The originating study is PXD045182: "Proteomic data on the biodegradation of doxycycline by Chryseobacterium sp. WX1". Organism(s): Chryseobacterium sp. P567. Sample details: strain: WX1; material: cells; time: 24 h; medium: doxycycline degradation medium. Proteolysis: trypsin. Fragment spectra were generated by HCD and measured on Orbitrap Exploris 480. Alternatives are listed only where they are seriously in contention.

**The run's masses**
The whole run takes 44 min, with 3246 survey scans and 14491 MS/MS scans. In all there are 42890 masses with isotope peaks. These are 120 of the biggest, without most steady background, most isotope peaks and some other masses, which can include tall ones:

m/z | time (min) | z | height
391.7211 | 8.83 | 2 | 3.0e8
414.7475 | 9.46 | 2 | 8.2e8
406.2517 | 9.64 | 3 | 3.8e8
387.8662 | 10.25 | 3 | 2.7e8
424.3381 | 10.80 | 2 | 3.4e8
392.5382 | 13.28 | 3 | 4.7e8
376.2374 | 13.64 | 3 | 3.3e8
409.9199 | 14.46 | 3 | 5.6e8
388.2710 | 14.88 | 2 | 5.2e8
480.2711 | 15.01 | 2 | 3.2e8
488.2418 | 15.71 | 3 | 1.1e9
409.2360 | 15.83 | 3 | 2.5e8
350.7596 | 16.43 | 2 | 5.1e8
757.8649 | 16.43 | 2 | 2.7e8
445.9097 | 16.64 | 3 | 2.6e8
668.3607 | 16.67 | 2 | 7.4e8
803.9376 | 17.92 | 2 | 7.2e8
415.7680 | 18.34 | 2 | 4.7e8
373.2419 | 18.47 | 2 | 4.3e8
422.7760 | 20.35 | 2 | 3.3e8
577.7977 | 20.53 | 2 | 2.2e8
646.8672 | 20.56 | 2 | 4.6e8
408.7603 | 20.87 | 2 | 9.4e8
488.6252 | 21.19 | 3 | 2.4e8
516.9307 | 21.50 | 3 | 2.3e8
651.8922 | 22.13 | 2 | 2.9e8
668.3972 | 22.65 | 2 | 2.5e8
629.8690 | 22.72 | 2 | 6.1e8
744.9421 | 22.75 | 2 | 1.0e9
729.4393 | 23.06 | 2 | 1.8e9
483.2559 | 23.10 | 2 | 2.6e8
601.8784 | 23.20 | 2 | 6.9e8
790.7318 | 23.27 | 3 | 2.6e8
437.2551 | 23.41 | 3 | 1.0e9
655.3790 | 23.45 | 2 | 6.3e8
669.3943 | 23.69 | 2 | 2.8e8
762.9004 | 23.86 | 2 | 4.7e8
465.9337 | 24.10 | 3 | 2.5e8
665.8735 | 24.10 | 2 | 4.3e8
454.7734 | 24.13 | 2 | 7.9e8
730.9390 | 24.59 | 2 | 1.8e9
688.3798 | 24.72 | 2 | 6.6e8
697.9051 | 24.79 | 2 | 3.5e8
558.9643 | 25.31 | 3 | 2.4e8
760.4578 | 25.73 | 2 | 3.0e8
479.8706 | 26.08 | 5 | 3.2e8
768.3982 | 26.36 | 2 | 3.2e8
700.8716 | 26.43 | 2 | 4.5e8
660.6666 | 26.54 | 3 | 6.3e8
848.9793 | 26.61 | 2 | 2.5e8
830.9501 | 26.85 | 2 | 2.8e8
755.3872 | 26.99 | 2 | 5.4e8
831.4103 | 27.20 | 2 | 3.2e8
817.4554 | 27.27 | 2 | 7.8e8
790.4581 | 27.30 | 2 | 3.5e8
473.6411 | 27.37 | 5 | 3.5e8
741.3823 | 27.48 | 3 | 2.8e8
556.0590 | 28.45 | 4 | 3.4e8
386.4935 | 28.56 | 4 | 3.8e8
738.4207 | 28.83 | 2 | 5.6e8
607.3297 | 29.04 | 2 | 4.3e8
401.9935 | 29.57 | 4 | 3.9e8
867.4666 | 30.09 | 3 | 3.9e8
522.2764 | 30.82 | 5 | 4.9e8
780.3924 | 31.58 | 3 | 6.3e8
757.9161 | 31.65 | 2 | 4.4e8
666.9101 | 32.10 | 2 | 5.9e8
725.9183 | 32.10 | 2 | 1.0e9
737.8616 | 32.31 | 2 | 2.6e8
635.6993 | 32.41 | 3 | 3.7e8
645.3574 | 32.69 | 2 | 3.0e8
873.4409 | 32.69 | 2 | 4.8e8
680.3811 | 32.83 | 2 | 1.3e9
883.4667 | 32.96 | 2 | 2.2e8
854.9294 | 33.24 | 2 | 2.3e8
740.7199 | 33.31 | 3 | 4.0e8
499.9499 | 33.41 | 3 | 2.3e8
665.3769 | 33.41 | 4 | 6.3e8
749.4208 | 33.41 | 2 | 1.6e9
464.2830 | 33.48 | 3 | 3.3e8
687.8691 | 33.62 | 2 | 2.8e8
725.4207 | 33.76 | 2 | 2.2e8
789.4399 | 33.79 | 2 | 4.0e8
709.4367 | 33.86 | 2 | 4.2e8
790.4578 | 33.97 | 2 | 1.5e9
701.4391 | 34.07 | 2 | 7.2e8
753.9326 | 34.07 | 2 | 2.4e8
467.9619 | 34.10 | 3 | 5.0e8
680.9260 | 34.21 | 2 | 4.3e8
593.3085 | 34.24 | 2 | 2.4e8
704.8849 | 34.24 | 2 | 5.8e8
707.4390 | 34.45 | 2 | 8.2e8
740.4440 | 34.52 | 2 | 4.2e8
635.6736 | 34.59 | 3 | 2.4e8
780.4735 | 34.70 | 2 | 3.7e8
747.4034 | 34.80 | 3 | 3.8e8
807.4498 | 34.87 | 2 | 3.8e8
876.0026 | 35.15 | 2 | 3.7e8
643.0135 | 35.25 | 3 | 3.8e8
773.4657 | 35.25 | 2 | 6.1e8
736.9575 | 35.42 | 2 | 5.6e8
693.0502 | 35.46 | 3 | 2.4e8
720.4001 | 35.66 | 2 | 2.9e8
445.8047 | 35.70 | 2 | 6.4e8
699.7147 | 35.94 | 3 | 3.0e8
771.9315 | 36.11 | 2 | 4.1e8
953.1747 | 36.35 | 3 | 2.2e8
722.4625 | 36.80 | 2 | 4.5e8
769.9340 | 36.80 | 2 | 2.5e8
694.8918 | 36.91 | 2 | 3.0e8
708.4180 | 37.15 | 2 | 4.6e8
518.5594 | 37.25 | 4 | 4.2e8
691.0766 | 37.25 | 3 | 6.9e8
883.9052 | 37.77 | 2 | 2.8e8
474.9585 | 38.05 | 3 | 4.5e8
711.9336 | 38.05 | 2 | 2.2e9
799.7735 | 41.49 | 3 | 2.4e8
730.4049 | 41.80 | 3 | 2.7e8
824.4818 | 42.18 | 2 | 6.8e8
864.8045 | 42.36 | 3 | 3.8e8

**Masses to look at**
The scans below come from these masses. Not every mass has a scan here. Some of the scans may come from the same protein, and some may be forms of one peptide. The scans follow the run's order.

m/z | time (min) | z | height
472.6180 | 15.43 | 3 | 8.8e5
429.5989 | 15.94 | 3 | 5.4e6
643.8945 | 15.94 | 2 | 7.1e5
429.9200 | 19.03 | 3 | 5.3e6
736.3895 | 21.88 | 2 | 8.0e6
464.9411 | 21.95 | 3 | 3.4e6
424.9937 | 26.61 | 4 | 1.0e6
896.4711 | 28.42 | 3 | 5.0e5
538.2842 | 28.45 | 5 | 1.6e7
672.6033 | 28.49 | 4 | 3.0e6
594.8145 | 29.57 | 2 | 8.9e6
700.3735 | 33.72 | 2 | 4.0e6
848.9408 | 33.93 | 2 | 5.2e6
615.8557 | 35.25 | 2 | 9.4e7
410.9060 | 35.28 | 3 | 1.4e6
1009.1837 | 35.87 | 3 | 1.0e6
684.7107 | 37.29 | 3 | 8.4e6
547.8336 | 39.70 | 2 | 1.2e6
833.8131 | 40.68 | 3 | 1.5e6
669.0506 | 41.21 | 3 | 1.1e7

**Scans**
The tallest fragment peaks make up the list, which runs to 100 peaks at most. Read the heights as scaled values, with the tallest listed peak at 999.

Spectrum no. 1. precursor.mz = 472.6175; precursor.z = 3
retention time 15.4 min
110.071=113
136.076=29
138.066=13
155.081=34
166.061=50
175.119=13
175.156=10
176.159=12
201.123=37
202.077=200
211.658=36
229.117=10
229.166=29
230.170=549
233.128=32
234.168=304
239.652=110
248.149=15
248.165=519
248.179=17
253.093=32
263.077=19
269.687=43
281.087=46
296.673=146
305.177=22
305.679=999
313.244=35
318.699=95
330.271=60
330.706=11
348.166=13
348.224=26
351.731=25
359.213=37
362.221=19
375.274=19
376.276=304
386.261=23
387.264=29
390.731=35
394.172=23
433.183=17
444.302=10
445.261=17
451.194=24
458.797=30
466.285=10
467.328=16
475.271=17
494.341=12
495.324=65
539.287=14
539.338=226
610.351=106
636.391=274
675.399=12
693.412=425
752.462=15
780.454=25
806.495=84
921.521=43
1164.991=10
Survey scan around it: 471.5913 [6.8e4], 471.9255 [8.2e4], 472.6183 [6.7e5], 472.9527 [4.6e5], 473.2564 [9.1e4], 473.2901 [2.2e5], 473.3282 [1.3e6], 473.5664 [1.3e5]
Ranking:
  [+229.1629]-KHDLGPYK[+229.1629] (leaning)
  K[+229.1629]HDLGPYK[+229.1629] (doubtful)
Localization is not certain.
From: Glycoside hydrolase family 125 protein (EU348_17820, A0A411DRD1, Chryseobacterium indologenes)
Fragment matches for the leading candidate:
110.071 → imm(H)
136.076 → imm(Y)
155.081 → GP internal
201.123 → DL-CO internal
229.117 → DL internal
230.170 → intact tag
239.652 → b2-NH3++
248.165 → b2++
253.093 → HD internal
296.673 → b3-H2O++
305.679 → b3++
318.699 → y3++
330.271 → a1+
362.221 → b4++
376.276 → y1+
390.731 → b5++
467.328 → a2+
495.324 → b2+
539.338 → y2+
610.351 → b3+
636.391 → y3+
675.399 → y4-H2O+
693.412 → y4+
752.462 → a5+
780.454 → b5+
806.495 → y5+
921.521 → y6+

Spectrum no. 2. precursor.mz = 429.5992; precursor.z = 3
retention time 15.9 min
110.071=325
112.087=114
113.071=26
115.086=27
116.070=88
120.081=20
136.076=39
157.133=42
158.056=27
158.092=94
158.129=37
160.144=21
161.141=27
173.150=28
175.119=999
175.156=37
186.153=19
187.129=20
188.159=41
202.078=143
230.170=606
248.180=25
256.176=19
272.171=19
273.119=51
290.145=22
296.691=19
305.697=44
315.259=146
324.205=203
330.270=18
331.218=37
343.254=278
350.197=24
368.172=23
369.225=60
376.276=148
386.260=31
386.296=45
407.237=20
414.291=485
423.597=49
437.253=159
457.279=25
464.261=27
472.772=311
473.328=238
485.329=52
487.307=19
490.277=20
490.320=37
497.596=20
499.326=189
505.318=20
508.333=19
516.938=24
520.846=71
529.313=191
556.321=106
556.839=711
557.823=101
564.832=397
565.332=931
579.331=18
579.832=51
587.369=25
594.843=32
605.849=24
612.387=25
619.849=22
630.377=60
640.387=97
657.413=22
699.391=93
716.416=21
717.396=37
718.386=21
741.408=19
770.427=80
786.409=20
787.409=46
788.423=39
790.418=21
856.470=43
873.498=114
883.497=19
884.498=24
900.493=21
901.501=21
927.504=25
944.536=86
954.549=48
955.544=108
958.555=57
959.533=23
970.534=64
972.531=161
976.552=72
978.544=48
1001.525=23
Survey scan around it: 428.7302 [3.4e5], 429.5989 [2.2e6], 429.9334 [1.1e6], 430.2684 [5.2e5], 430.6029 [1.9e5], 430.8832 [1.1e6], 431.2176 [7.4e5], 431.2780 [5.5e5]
Ranking:
  [+229.1629]-IAPEK[+229.1629]DR (fairly confident)
From: a variant or close relative of Polyprenyl synthetase family protein (EG352_08420, A0AAD0YVN1, Chryseobacterium indologenes)
Fragment matches:
112.087 → imm(R-NH3)
158.092 → y1-NH3+
175.119 → y1+
230.170 → intact tag
273.119 → y2-NH3+
290.145 → y2+
315.259 → a1+
324.205 → y3++
343.254 → b1+
386.296 → a2+
414.291 → b2+
423.597 → prec-H2O+++
437.253 → y5++
464.261 → y6-NH3++
472.772 → y6++
487.307 → EK[+229.1629] internal
490.320 → b5-H2O++
499.326 → b5++
556.839 → b6++
612.387 → a4+
630.377 → y3-NH3+
640.387 → b4+
699.391 → PEK[+229.1629]D internal
856.470 → y5-NH3+
873.498 → y5+
927.504 → y6-NH3+
944.536 → y6+

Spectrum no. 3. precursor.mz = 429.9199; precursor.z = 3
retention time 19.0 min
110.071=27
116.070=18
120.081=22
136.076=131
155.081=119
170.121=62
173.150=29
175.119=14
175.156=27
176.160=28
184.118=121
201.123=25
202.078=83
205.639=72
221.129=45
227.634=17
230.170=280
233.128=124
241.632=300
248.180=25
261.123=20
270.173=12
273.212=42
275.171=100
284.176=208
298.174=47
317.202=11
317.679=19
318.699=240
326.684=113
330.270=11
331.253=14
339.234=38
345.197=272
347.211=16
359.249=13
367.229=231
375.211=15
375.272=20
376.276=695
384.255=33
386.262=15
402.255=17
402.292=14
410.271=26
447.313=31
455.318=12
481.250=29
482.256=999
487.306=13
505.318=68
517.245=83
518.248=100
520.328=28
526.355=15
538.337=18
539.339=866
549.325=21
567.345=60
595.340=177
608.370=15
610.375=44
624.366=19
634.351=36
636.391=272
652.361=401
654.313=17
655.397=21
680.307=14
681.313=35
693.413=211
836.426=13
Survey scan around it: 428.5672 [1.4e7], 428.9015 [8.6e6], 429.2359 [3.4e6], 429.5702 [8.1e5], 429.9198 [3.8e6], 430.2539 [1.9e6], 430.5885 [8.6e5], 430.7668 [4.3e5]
Ranking:
  [+229.1629]-HDLGPYK[+229.1629] (confident)
From: Glycoside hydrolase family 125 protein (EU348_17820, A0A411DRD1, Chryseobacterium indologenes)
Fragment matches:
110.071 → imm(H)
136.076 → imm(Y)
155.081 → GP internal
184.118 → b1++
230.170 → intact tag
233.128 → PY-CO internal
241.632 → b2++
261.123 → PY internal
270.173 → y2++
298.174 → b3++
317.679 → b4-H2O++
318.699 → y3++
326.684 → b4++
339.234 → a1+
347.211 → y4++
359.249 → y1-NH3+
367.229 → b1+
375.211 → b5++
376.276 → y1+
482.256 → b2+
539.339 → y2+
567.345 → a3+
595.340 → b3+
624.366 → a4+
634.351 → b4-H2O+
636.391 → y3+
652.361 → b4+
693.413 → y4+

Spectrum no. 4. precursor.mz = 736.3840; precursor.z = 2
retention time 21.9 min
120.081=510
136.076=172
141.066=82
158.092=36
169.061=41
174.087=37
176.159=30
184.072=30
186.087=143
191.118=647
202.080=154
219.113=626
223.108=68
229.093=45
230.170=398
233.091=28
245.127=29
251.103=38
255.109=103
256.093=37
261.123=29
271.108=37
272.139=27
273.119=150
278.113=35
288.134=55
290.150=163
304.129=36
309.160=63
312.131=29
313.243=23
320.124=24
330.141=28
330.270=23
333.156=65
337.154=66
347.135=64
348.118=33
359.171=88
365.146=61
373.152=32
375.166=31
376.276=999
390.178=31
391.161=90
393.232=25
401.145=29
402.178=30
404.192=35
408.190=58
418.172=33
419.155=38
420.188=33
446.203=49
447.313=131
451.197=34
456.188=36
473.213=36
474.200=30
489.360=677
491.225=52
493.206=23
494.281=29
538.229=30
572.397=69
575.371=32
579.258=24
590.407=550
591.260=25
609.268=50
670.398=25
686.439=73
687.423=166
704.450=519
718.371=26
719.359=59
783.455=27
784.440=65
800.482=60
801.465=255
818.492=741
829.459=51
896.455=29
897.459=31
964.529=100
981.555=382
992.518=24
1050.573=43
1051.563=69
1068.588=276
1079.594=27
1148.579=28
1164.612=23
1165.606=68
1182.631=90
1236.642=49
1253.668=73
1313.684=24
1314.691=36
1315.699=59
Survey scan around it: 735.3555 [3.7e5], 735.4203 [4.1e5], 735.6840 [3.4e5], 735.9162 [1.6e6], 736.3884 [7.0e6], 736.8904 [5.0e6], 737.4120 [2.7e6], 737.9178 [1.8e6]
Ranking:
  AFANSYNNTLK[+229.1629] (fairly confident)
From: Enoyl-CoA hydratase (EU348_20050, A0A411DSP0, Chryseobacterium indologenes)
Fragment matches:
120.081 → imm(F)
136.076 → imm(Y)
158.092 → AN-CO internal
186.087 → AN internal
191.118 → a2+
219.113 → b2+
223.108 → SY-CO internal
229.093 → NN internal
230.170 → intact tag
233.091 → SY-H2O internal
251.103 → SY internal
255.109 → ANS-H2O internal
272.139 → b3-H2O+
273.119 → ANS internal
278.113 → YN internal
290.150 → b3+
312.131 → NNT-H2O internal
330.141 → NNT internal
333.156 → FAN internal
347.135 → NSY-H2O internal
365.146 → NSY internal
376.276 → y1+
404.192 → b4+
420.188 → FANS internal
473.213 → b5-H2O+
474.200 → b5-NH3+
489.360 → y2+
491.225 → b5+
493.206 → YNNT internal
572.397 → y3-H2O+
590.407 → y3+
686.439 → y4-H2O+
687.423 → y4-NH3+
704.450 → y4+
800.482 → y5-H2O+
801.465 → y5-NH3+
818.492 → y5+
964.529 → y6-NH3+
981.555 → y6+
1050.573 → y7-H2O+
1051.563 → y7-NH3+
1068.588 → y7+
1164.612 → y8-H2O+
1165.606 → y8-NH3+
1182.631 → y8+
1236.642 → y9-NH3+
1253.668 → y9+

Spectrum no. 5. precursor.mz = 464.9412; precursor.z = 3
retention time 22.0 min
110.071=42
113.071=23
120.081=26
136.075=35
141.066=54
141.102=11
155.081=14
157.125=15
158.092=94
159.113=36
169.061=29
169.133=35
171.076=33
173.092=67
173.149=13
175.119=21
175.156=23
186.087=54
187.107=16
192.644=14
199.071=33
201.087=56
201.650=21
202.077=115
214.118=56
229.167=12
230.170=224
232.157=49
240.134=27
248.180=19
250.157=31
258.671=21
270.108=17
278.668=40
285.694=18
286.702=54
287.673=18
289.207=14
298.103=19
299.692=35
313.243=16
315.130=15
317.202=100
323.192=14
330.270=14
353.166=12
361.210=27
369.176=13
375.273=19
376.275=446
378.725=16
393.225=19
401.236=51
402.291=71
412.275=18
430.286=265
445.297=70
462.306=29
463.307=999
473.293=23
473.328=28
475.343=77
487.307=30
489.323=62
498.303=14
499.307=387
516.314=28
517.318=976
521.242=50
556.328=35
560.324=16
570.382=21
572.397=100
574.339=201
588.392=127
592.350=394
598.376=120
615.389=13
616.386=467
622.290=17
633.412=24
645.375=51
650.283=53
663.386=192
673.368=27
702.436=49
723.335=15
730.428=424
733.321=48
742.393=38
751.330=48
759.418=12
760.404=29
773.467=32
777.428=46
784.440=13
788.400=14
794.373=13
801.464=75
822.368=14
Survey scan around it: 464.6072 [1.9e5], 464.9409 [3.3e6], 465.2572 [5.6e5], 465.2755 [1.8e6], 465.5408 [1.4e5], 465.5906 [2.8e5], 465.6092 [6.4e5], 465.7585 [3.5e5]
Ranking:
  [+229.1629]-SISVNAESK[+229.1629] (confident)
From: VOC family protein (EU348_02950, A0A411DIH7, Chryseobacterium indologenes)
Fragment matches:
158.092 → NA-CO internal
159.113 → SV-CO internal
173.092 → AE-CO internal
186.087 → NA internal
187.107 → SV internal
201.087 → AE internal
214.118 → VN internal
230.170 → intact tag
232.157 → y2++
287.673 → y3-H2O++
289.207 → a1+
315.130 → NAE internal
317.202 → b1+
323.192 → y4-H2O++
376.275 → y1+
402.291 → a2+
412.275 → b2-H2O+
430.286 → b2+
445.297 → y2-H2O+
463.307 → y2+
489.323 → a3+
499.307 → b3-H2O+
517.318 → b3+
574.339 → y3-H2O+
588.392 → a4+
592.350 → y3+
598.376 → b4-H2O+
616.386 → b4+
645.375 → y4-H2O+
663.386 → y4+
702.436 → a5+
730.428 → b5+
759.418 → y5-H2O+
760.404 → y5-NH3+
773.467 → a6+
777.428 → y5+
784.440 → b6-NH3+
801.464 → b6+

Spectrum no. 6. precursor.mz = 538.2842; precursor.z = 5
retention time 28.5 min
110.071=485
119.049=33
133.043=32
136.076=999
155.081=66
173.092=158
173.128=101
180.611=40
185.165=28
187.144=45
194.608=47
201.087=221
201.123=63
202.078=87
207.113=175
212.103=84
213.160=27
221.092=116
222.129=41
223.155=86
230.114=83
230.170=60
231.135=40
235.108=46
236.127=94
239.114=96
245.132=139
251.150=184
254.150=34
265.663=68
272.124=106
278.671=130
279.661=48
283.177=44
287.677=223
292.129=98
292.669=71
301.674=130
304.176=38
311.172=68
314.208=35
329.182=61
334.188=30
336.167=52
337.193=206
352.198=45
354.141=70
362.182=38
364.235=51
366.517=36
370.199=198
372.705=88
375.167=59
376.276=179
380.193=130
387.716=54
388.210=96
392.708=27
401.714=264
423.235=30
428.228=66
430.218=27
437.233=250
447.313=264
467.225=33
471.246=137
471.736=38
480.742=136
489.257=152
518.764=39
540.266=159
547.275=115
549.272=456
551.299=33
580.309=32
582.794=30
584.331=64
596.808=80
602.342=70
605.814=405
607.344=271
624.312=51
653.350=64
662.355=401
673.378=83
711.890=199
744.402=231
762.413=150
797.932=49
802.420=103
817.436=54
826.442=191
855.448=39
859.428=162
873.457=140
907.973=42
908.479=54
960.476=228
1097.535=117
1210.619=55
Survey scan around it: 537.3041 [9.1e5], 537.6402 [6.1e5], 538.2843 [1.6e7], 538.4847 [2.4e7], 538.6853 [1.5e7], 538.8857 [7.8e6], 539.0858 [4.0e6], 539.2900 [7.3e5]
Ranking:
  HIHTLAEAYGATVILHTDHC[+57.0215]AK[+229.1629] (confident)
From: Fructose-bisphosphate aldolase (fbaA, A0A411DRX4, Chryseobacterium indologenes)
Fragment matches:
110.071 → imm(H)
133.043 → imm(C(cam))
136.076 → imm(Y)
155.081 → AT-H2O internal
173.092 → AT internal
173.128 → TV-CO internal
185.165 → VI-CO internal
194.608 → b3++
201.087 → AE internal
201.123 → TV internal
207.113 → AY-CO internal
212.103 → GAT-H2O internal
213.160 → VI internal
221.092 → YG internal
223.155 → a2+
230.114 → GAT internal
230.170 → intact tag
235.108 → AY internal
236.127 → b4-H2O++
239.114 → HT internal
245.132 → b4++
251.150 → b2+
272.124 → AEA internal
292.129 → AYG internal
292.669 → b5-H2O++
301.674 → b5++
304.176 → y3++
314.208 → TVI internal
329.182 → GATV internal
334.188 → IHT-H2O internal
337.193 → b6++
352.198 → IHT internal
354.141 → HTD internal
364.235 → ILH internal
366.517 → y7+++
370.199 → b3-H2O+
372.705 → y4++
376.276 → y1+
388.210 → b3+
392.708 → b7-H2O++
401.714 → b7++
423.235 → HTLA internal
428.228 → b8-H2O++
430.218 → y5++
437.233 → b8++
447.313 → y2+
467.225 → LHTD internal
471.246 → b4-H2O+
471.736 → y6-H2O++
480.742 → y6++
489.257 → b4+
518.764 → b9++
540.266 → y7-H2O++
547.275 → b10++
549.272 → y7++
551.299 → y13+++
582.794 → b11++
584.331 → b5-H2O+
596.808 → y8-H2O++
602.342 → b5+
605.814 → y8++
607.344 → y3+
624.312 → b12-H2O++
653.350 → y9-H2O++
662.355 → y9++
673.378 → b6+
711.890 → y10++
744.402 → y4+
762.413 → y11++
797.932 → y12++
802.420 → b7+
817.436 → y13-H2O++
826.442 → y13++
855.448 → b8-H2O+
859.428 → y5+
873.457 → b8+
907.973 → y14++
908.479 → y14++ isotope
960.476 → y6+
1097.535 → y7+
1210.619 → y8+

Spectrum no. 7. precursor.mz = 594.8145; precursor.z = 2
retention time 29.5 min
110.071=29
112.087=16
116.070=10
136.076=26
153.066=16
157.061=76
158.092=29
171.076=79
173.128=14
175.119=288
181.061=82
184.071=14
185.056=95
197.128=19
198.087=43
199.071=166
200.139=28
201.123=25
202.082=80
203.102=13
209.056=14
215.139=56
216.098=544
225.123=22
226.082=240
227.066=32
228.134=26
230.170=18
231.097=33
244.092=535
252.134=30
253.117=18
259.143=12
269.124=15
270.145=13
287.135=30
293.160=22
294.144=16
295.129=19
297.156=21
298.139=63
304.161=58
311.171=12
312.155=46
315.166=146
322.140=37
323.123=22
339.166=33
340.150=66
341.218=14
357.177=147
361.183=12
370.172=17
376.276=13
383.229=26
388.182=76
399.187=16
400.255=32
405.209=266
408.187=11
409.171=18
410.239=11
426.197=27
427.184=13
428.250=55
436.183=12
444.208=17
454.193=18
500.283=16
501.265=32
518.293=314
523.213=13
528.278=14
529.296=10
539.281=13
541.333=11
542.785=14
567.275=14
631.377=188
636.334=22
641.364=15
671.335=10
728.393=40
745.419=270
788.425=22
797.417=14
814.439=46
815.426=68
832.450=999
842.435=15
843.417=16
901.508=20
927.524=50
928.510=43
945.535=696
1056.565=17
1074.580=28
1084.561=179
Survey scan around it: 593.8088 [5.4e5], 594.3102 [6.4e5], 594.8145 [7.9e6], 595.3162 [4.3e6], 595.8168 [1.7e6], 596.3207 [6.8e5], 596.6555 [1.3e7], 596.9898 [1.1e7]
Ranking:
  NELSNLITER (confident)
From: PA2169 family four-helix-bundle protein (EU348_09860, A0A411DMF9, Chryseobacterium indologenes)
Fragment matches:
112.087 → imm(R-NH3)
158.092 → y1-NH3+
173.128 → LS-CO internal
175.119 → y1+
184.071 → SN-H2O internal
197.128 → IT-H2O internal
200.139 → NL-CO internal
201.123 → LS internal
202.082 → SN internal
203.102 → TE-CO internal
215.139 → IT internal
216.098 → a2+
226.082 → b2-H2O+
227.066 → b2-NH3+
228.134 → NL internal
231.097 → TE internal
244.092 → b2+
287.135 → y2-NH3+
297.156 → LSN-H2O internal
304.161 → y2+
315.166 → LSN internal
339.166 → b3-H2O+
340.150 → b3-NH3+
341.218 → NLI internal
357.177 → b3+
388.182 → y3-NH3+
405.209 → y3+
426.197 → b4-H2O+
427.184 → b4-NH3+
428.250 → LSNL internal
444.208 → b4+
500.283 → y4-H2O+
501.265 → y4-NH3+
518.293 → y4+
631.377 → y5+
671.335 → b6+
728.393 → y6-NH3+
745.419 → y6+
814.439 → y7-H2O+
815.426 → y7-NH3+
832.450 → y7+
927.524 → y8-H2O+
928.510 → y8-NH3+
945.535 → y8+
1056.565 → y9-H2O+
1074.580 → y9+

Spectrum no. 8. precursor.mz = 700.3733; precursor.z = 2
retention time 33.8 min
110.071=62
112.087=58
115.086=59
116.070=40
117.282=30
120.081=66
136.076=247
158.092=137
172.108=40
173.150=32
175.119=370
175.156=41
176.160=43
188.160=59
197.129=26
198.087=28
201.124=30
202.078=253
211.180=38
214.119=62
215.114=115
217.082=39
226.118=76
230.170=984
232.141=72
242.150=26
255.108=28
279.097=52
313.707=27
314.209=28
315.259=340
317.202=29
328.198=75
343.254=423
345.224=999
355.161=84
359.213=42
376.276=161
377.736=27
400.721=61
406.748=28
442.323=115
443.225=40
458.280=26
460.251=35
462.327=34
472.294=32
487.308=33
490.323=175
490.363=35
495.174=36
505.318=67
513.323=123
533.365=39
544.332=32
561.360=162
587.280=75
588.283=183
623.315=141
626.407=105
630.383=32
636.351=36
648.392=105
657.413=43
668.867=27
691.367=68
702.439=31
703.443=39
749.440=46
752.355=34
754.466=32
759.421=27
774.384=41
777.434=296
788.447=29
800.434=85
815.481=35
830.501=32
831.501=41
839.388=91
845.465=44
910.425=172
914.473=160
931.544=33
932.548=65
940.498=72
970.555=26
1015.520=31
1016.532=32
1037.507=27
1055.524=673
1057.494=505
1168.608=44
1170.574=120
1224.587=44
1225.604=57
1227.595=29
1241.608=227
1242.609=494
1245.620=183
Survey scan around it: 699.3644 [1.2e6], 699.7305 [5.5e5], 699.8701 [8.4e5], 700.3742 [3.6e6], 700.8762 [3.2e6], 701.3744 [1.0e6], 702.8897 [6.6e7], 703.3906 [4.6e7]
Ranking:
  [+229.1629]-IFASEYDLGR (confident)
From: Carbohydrate-binding protein (EG352_06150, A0AAD0YUY4, Chryseobacterium indologenes)
Fragment matches:
112.087 → imm(R-NH3)
120.081 → imm(F)
136.076 → imm(Y)
158.092 → y1-NH3+
175.119 → y1+
215.114 → y2-NH3+
217.082 → SE internal
230.170 → intact tag
232.141 → y2+
279.097 → YD internal
315.259 → a1+
328.198 → y3-NH3+
343.254 → b1+
345.224 → y3+
443.225 → y4-NH3+
460.251 → y4+
462.327 → a2+
490.323 → b2+
495.174 → SEYD internal
533.365 → a3+
561.360 → b3+
623.315 → y5+
630.383 → b4-H2O+
648.392 → b4+
691.367 → prec-H2O++
749.440 → a5+
752.355 → y6+
759.421 → b5-H2O+
777.434 → b5+
839.388 → y7+
910.425 → y8+
940.498 → b6+
1037.507 → b7-H2O+
1055.524 → b7+
1057.494 → y9+
1168.608 → b8+

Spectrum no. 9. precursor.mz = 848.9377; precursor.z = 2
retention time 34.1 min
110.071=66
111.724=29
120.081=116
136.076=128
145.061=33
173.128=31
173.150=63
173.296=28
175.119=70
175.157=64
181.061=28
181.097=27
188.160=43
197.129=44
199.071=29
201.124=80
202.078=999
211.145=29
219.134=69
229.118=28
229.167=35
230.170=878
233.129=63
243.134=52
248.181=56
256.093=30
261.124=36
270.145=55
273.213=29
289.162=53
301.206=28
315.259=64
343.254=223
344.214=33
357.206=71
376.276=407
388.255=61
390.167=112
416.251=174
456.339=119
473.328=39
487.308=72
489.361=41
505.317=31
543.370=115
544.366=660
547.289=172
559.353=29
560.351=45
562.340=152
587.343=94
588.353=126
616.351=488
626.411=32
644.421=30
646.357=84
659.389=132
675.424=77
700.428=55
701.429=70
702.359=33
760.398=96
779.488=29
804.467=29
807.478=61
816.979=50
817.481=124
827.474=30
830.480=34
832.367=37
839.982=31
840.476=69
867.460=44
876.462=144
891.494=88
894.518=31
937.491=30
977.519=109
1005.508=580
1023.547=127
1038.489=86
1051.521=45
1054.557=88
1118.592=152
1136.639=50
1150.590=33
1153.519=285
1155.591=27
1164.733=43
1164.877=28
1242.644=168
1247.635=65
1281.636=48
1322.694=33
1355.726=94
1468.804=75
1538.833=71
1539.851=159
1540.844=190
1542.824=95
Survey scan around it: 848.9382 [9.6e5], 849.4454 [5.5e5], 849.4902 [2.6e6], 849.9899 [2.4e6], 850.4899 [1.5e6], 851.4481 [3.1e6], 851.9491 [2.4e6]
Ranking:
  [+229.1629]-WMVNYDDPAK[+229.1629] (confident)
From: VOC family protein (EU348_02950, A0A411DIH7, Chryseobacterium indologenes)
Fragment matches:
136.076 → imm(Y)
230.170 → intact tag
376.276 → y1+
388.255 → a1+
416.251 → b1+
544.366 → y3+
547.289 → b2+
646.357 → b3+
659.389 → y4+
760.398 → b4+
937.491 → y6+
1038.489 → b6+
1051.521 → y7+
1150.590 → y8+
1153.519 → b7+
1281.636 → y9+

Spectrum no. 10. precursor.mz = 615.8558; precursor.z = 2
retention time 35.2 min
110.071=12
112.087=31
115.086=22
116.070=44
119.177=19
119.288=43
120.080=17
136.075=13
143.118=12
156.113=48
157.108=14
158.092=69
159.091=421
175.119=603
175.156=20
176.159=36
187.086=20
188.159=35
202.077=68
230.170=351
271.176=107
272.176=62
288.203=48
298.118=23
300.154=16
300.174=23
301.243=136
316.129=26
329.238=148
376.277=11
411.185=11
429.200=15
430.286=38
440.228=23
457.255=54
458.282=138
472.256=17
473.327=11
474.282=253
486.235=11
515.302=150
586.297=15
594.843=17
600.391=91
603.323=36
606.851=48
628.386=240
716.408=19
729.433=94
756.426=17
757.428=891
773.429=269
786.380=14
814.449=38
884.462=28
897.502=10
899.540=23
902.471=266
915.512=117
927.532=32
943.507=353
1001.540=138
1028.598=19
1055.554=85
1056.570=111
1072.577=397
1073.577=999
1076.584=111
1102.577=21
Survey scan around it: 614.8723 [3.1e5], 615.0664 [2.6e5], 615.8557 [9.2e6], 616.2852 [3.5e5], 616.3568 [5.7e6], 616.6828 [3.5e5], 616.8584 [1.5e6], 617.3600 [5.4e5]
Ranking:
  [+229.1629]-VEGIEWIR (confident)
From: Ribosomal protein uS12 methylthiotransferase RimO (rimO, A0A0N1KS22, Chryseobacterium indologenes)
Fragment matches:
112.087 → imm(R-NH3)
157.108 → y1-H2O+
158.092 → y1-NH3+
159.091 → imm(W)
175.119 → y1+
230.170 → intact tag
271.176 → y2-NH3+
288.203 → y2+
298.118 → EW-H2O internal
300.154 → EGI internal
301.243 → a1+
316.129 → EW internal
329.238 → b1+
429.200 → EGIE internal
430.286 → a2+
457.255 → y3-NH3+
458.282 → b2+
474.282 → y3+
486.235 → GIEW internal
515.302 → b3+
586.297 → y4-NH3+
600.391 → a4+
603.323 → y4+
606.851 → prec-H2O++
628.386 → b4+
716.408 → y5+
729.433 → a5+
757.428 → b5+
773.429 → y6+
884.462 → y7-H2O+
902.471 → y7+
915.512 → a6+
943.507 → b6+

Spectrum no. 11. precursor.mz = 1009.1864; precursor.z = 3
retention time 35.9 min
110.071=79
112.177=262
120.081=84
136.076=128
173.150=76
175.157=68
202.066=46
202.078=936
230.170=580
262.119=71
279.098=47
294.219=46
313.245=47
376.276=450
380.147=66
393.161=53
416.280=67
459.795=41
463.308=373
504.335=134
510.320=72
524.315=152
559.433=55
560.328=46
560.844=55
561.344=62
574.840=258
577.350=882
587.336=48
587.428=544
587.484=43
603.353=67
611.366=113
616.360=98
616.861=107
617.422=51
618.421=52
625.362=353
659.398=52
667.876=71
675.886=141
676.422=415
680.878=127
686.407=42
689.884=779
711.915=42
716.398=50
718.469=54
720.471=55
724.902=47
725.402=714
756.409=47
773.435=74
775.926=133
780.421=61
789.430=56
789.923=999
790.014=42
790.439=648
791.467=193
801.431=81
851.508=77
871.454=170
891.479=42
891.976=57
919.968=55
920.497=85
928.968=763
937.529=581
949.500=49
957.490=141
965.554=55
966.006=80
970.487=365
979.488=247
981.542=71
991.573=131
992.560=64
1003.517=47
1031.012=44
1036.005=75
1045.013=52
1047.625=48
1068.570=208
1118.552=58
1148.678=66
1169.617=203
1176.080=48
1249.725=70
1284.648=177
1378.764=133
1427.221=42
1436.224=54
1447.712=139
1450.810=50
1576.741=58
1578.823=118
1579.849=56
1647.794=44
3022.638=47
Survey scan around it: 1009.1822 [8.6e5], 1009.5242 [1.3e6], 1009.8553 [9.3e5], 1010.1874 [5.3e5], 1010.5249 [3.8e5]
Ranking:
  [+229.1629]-K[+229.1629]PFSETTEAEYDTMFNVNSK[+229.1629] (fairly confident)
  [+229.1629]-K[+229.1629]PFTDTTEAEYDTMFNVNSK[+229.1629] (doubtful)
The evidence is split between these peptides.
From: SDR family oxidoreductase (EU348_16450, A0A411DQN7, Chryseobacterium indologenes)
Fragment matches for the leading candidate:
120.081 → imm(F)
136.076 → imm(Y)
230.170 → intact tag
262.119 → FN internal
279.098 → YD internal
294.219 → b1++
376.276 → y1+
380.147 → YDT internal
393.161 → MFN internal
416.280 → b3++
459.795 → b4++
463.308 → y2+
524.315 → b5++
559.433 → a1+
560.328 → y3-NH3+
574.840 → b6++
577.350 → y3+
587.428 → b1+
616.360 → b7-H2O++
616.861 → b7-H2O++ isotope
625.362 → b7++
659.398 → y4-NH3+
676.422 → y4+
680.878 → b8-H2O++
689.884 → b8++
716.398 → b9-H2O++
725.402 → b9++
773.435 → y5-NH3+
789.923 → b10++
871.454 → b11++
919.968 → b12-H2O++
920.497 → y6-NH3+
928.968 → b12++
937.529 → y6+
970.487 → b13-H2O++
979.488 → b13++
1003.517 → prec-NH3+++
1036.005 → b14-H2O++
1045.013 → b14++
1047.625 → b5+
1068.570 → y7+
1118.552 → b15++
1148.678 → b6+
1169.617 → y8+
1249.725 → b7+
1284.648 → y9+
1378.764 → b8+
1447.712 → y10+
1576.741 → y11+
1647.794 → y12+

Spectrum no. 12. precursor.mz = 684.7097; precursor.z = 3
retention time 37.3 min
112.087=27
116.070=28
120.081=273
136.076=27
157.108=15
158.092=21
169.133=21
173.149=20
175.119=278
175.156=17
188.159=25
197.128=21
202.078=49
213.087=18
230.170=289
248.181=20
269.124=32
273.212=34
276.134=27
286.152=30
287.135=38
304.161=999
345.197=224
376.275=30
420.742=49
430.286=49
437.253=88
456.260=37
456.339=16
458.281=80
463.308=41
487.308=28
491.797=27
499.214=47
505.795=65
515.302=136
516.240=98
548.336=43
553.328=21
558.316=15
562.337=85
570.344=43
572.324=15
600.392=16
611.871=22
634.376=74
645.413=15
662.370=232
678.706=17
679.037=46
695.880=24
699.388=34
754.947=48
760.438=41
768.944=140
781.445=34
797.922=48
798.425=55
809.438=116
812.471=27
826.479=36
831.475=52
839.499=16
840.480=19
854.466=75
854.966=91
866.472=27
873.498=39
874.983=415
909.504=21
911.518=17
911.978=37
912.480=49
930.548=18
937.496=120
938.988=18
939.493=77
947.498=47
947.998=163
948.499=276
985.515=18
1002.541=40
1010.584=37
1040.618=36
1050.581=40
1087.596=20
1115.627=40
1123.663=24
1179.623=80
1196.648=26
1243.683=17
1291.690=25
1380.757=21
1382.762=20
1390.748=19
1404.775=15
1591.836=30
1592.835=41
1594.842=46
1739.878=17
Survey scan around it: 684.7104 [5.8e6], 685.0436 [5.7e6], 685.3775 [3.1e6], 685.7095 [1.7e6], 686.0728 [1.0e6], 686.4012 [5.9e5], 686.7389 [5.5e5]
Ranking:
  [+229.1629]-DIGFFQLEK[+229.1629]PDER (confident)
From: Alpha/beta fold hydrolase (EU348_16885, A0A411DQW9, Chryseobacterium indologenes)
Fragment matches:
112.087 → imm(R-NH3)
120.081 → imm(F)
157.108 → y1-H2O+
158.092 → y1-NH3+
175.119 → y1+
213.087 → PD internal
230.170 → intact tag
276.134 → FQ internal
286.152 → y2-H2O+
287.135 → y2-NH3+
304.161 → y2+
345.197 → b1+
430.286 → a2+
437.253 → y5++
458.281 → b2+
487.308 → a3+
499.214 → y4-NH3+
515.302 → b3+
516.240 → y4+
558.316 → y7++
570.344 → K[+229.1629]PD internal
600.392 → LEK[+229.1629] internal
634.376 → a4+
662.370 → b4+
678.706 → prec-H2O+++
679.037 → prec-NH3+++
695.880 → y9++
699.388 → EK[+229.1629]PD internal
760.438 → b9-NH3++
768.944 → b9++
781.445 → a5+
797.922 → y11++
798.425 → y11++ isotope
809.438 → b5+
854.466 → y12++
854.966 → y12++ isotope
866.472 → b11-NH3++
873.498 → y5+
874.983 → b11++
909.504 → a6+
937.496 → b6+
985.515 → y6-NH3+
1002.541 → y6+
1050.581 → b7+
1115.627 → y7+
1179.623 → b8+
1243.683 → y8+
1390.748 → y9+
1594.842 → y11+

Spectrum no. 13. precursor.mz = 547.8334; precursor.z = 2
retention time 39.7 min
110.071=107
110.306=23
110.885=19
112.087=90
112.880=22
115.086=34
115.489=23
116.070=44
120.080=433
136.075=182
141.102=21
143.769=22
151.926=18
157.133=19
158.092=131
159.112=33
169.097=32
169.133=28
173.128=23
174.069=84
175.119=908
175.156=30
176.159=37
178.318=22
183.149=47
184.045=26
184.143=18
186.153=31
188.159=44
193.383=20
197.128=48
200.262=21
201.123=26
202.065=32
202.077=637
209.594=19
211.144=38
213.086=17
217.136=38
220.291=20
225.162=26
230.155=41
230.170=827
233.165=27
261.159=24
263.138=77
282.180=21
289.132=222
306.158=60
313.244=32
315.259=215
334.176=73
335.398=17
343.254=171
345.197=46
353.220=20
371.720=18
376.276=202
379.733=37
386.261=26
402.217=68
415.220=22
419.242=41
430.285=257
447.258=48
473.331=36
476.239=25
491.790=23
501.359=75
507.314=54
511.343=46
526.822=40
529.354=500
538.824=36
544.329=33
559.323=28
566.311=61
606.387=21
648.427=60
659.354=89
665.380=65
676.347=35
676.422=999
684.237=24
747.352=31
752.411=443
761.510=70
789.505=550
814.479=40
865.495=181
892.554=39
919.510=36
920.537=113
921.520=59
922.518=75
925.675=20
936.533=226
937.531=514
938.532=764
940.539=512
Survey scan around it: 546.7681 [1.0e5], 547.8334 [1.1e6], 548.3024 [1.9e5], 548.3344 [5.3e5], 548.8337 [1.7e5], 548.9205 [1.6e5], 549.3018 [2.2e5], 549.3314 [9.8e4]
Ranking:
  [+229.1629]-ISVFLMR (confident)
From: Anthranilate phosphoribosyltransferase (trpD, A0AAD0YWZ3, Chryseobacterium indologenes)
Fragment matches:
112.087 → imm(R-NH3)
120.080 → imm(F)
158.092 → y1-NH3+
175.119 → y1+
230.170 → intact tag
233.165 → FL-CO internal
261.159 → FL internal
289.132 → y2-NH3+
306.158 → y2+
315.259 → a1+
334.176 → SVF internal
343.254 → b1+
402.217 → y3-NH3+
419.242 → y3+
430.285 → b2+
447.258 → SVFL internal
501.359 → a3+
511.343 → b3-H2O+
529.354 → b3+
538.824 → prec-H2O++
566.311 → y4+
648.427 → a4+
665.380 → y5+
676.422 → b4+
752.411 → y6+
761.510 → a5+
789.505 → b5+

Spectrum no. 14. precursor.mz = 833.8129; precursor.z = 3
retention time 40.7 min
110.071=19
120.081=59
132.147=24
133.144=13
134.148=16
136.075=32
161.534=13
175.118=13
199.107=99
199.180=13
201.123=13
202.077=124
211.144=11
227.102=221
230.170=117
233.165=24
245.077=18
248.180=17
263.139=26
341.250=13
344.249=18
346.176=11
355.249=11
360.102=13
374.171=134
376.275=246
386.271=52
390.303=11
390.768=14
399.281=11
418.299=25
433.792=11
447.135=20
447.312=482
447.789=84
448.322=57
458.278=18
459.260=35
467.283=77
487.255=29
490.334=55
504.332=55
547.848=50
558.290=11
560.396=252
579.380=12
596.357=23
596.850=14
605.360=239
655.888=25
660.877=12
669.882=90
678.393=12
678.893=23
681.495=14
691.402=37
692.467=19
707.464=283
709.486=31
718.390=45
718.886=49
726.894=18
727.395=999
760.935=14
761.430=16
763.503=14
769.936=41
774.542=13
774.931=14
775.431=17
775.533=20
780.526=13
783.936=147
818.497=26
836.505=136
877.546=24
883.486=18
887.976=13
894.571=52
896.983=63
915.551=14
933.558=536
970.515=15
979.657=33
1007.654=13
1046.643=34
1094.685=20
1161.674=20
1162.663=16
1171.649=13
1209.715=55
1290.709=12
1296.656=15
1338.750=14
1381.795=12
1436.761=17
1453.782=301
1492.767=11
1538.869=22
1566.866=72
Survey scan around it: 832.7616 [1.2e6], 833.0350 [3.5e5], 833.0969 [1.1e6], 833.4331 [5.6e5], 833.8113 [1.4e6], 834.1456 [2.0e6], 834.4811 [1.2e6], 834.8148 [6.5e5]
Ranking:
  [+229.1629]-RPLIANISDEDLPEFIAK[+229.1629] (confident)
From: Shikimate kinase (aroK, A0A4U8VPM9, Chryseobacterium indologenes)
Fragment matches:
120.081 → imm(F)
199.107 → PE-CO internal
201.123 → IS internal
211.144 → PL internal
227.102 → PE internal
230.170 → intact tag
245.077 → DE internal
355.249 → b4++
360.102 → DED internal
374.171 → PEF internal
376.275 → y1+
386.271 → b1+
390.768 → b5++
447.135 → SDED internal
447.312 → y2+
447.789 → b6++
458.278 → y6-H2O++
467.283 → y6++
487.255 → LPEF internal
504.332 → b7++
547.848 → b8++
558.290 → PEFIA internal
560.396 → y3+
579.380 → b3-NH3+
596.357 → b9-H2O++
596.850 → b9-NH3++
605.360 → b9++
660.877 → b10-H2O++
669.882 → b10++
681.495 → a4+
692.467 → b4-NH3+
707.464 → y4+
709.486 → b4+
718.390 → b11-H2O++
718.886 → b11-NH3++
727.395 → b11++
763.503 → b5-NH3+
774.931 → b12-H2O++
775.431 → b12-H2O++ isotope
780.526 → b5+
783.936 → b12++
818.497 → y5-H2O+
836.505 → y5+
877.546 → b6-NH3+
887.976 → b14-H2O++
894.571 → b6+
896.983 → b14++
915.551 → y6-H2O+
933.558 → y6+
970.515 → b15++
979.657 → a7+
1007.654 → b7+
1046.643 → y7+
1094.685 → b8+
1161.674 → y8+
1209.715 → b9+
1290.709 → y9+
1338.750 → b10+
1436.761 → b11-NH3+
1453.782 → b11+
1492.767 → y11+
1538.869 → a12+
1566.866 → b12+

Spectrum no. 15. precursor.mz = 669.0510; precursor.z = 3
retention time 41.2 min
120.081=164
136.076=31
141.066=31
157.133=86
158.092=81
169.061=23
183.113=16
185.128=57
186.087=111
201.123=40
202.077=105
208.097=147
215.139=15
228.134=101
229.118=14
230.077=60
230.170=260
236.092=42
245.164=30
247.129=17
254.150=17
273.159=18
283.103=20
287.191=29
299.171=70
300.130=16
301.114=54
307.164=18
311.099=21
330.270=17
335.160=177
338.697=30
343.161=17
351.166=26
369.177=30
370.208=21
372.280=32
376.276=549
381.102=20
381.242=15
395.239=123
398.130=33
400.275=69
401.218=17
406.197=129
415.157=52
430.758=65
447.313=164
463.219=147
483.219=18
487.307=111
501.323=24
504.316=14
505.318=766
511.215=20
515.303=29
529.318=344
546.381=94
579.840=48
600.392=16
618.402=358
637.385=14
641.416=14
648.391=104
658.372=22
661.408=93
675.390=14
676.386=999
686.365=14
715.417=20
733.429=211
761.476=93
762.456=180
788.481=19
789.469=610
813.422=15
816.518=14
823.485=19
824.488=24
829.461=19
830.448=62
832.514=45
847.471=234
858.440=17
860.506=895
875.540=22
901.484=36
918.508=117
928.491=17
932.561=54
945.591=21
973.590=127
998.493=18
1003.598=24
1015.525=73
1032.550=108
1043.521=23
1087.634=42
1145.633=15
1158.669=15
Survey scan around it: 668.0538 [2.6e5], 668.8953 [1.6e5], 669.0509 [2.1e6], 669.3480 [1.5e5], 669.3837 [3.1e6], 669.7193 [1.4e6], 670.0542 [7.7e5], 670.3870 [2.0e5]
Ranking:
  [+229.1629]-GIEFIAINANDIEK[+229.1629] (confident)
From: Thioredoxin family protein (EU348_06035, A0A411DK74, Chryseobacterium indologenes)
Fragment matches:
120.081 → imm(F)
157.133 → IA-CO internal
158.092 → NA-CO internal
185.128 → IA internal
186.087 → NA internal
201.123 → DI-CO internal
228.134 → IN internal
229.118 → DI internal
230.077 → ND internal
230.170 → intact tag
287.191 → b1+
299.171 → AIN internal
300.130 → NAN internal
301.114 → AND internal
343.161 → NDI internal
370.208 → AINA internal
372.280 → a2+
376.276 → y1+
400.275 → b2+
415.157 → NAND internal
487.307 → y2-H2O+
501.323 → a3+
505.318 → y2+
529.318 → b3+
600.392 → y3-H2O+
618.402 → y3+
648.391 → a4+
658.372 → b4-H2O+
676.386 → b4+
715.417 → y4-H2O+
733.429 → y4+
761.476 → a5+
789.469 → b5+
829.461 → y5-H2O+
830.448 → y5-NH3+
832.514 → a6+
847.471 → y5+
860.506 → b6+
901.484 → y6-NH3+
918.508 → y6+
945.591 → a7+
973.590 → b7+
1015.525 → y7-NH3+
1032.550 → y7+
1087.634 → b8+
1145.633 → y8+
1158.669 → b9+

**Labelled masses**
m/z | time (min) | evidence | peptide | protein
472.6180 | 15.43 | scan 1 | [+229.1629]-KHDLGPYK[+229.1629] (site uncertain) | Glycoside hydrolase family 125 protein (A0A411DRD1)
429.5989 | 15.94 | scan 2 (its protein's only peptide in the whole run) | [+229.1629]-IAPEK[+229.1629]DR | a variant or close relative of Polyprenyl synthetase family protein (A0AAD0YVN1) (rests on one peptide)
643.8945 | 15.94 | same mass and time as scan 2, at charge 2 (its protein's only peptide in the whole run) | [+229.1629]-IAPEK[+229.1629]DR | a variant or close relative of Polyprenyl synthetase family protein (A0AAD0YVN1) (rests on one peptide)
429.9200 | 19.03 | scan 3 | [+229.1629]-HDLGPYK[+229.1629] | Glycoside hydrolase family 125 protein (A0A411DRD1)
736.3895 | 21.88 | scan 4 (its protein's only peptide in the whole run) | AFANSYNNTLK[+229.1629] | Enoyl-CoA hydratase (A0A411DSP0) (rests on one peptide)
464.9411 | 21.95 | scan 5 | [+229.1629]-SISVNAESK[+229.1629] | VOC family protein (A0A411DIH7)
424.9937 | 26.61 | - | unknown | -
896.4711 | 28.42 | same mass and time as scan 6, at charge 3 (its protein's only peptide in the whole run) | HIHTLAEAYGATVILHTDHC[+57.0215]AK[+229.1629] | fbaA (rests on one peptide)
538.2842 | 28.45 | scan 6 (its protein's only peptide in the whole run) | HIHTLAEAYGATVILHTDHC[+57.0215]AK[+229.1629] | fbaA (rests on one peptide)
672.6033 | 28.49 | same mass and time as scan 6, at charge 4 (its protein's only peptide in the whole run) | HIHTLAEAYGATVILHTDHC[+57.0215]AK[+229.1629] | fbaA (rests on one peptide)
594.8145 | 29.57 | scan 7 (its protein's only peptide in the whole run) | NELSNLITER | PA2169 family four-helix-bundle protein (A0A411DMF9) (rests on one peptide)
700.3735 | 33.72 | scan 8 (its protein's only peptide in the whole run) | [+229.1629]-IFASEYDLGR | Carbohydrate-binding protein (A0AAD0YUY4) (rests on one peptide)
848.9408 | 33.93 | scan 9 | [+229.1629]-WMVNYDDPAK[+229.1629] | VOC family protein (A0A411DIH7)
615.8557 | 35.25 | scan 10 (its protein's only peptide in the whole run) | [+229.1629]-VEGIEWIR | rimO (rests on one peptide)
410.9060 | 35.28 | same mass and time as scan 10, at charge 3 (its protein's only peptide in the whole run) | [+229.1629]-VEGIEWIR | rimO (rests on one peptide)
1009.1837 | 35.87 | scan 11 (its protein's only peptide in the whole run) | [+229.1629]-K[+229.1629]PFSETTEAEYDTMFNVNSK[+229.1629] | SDR family oxidoreductase (A0A411DQN7) (rests on one peptide)
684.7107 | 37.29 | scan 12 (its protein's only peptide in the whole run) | [+229.1629]-DIGFFQLEK[+229.1629]PDER | Alpha/beta fold hydrolase (A0A411DQW9) (rests on one peptide)
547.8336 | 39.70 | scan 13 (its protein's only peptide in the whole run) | [+229.1629]-ISVFLMR | trpD (rests on one peptide)
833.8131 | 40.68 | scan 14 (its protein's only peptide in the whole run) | [+229.1629]-RPLIANISDEDLPEFIAK[+229.1629] | aroK (rests on one peptide)
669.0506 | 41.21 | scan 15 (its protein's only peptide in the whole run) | [+229.1629]-GIEFIAINANDIEK[+229.1629] | Thioredoxin family protein (A0A411DK74) (rests on one peptide)

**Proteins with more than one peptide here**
- Scans 1 and 3: 2 peptides of Glycoside hydrolase family 125 protein (EU348_17820, A0A411DRD1, Chryseobacterium indologenes). These scans cover residues 222-229 of its 475 residues.
- Scans 5 and 9: 2 peptides of VOC family protein (EU348_02950, A0A411DIH7, Chryseobacterium indologenes). These scans cover residues 87-95 and 135-144 of its 149 residues.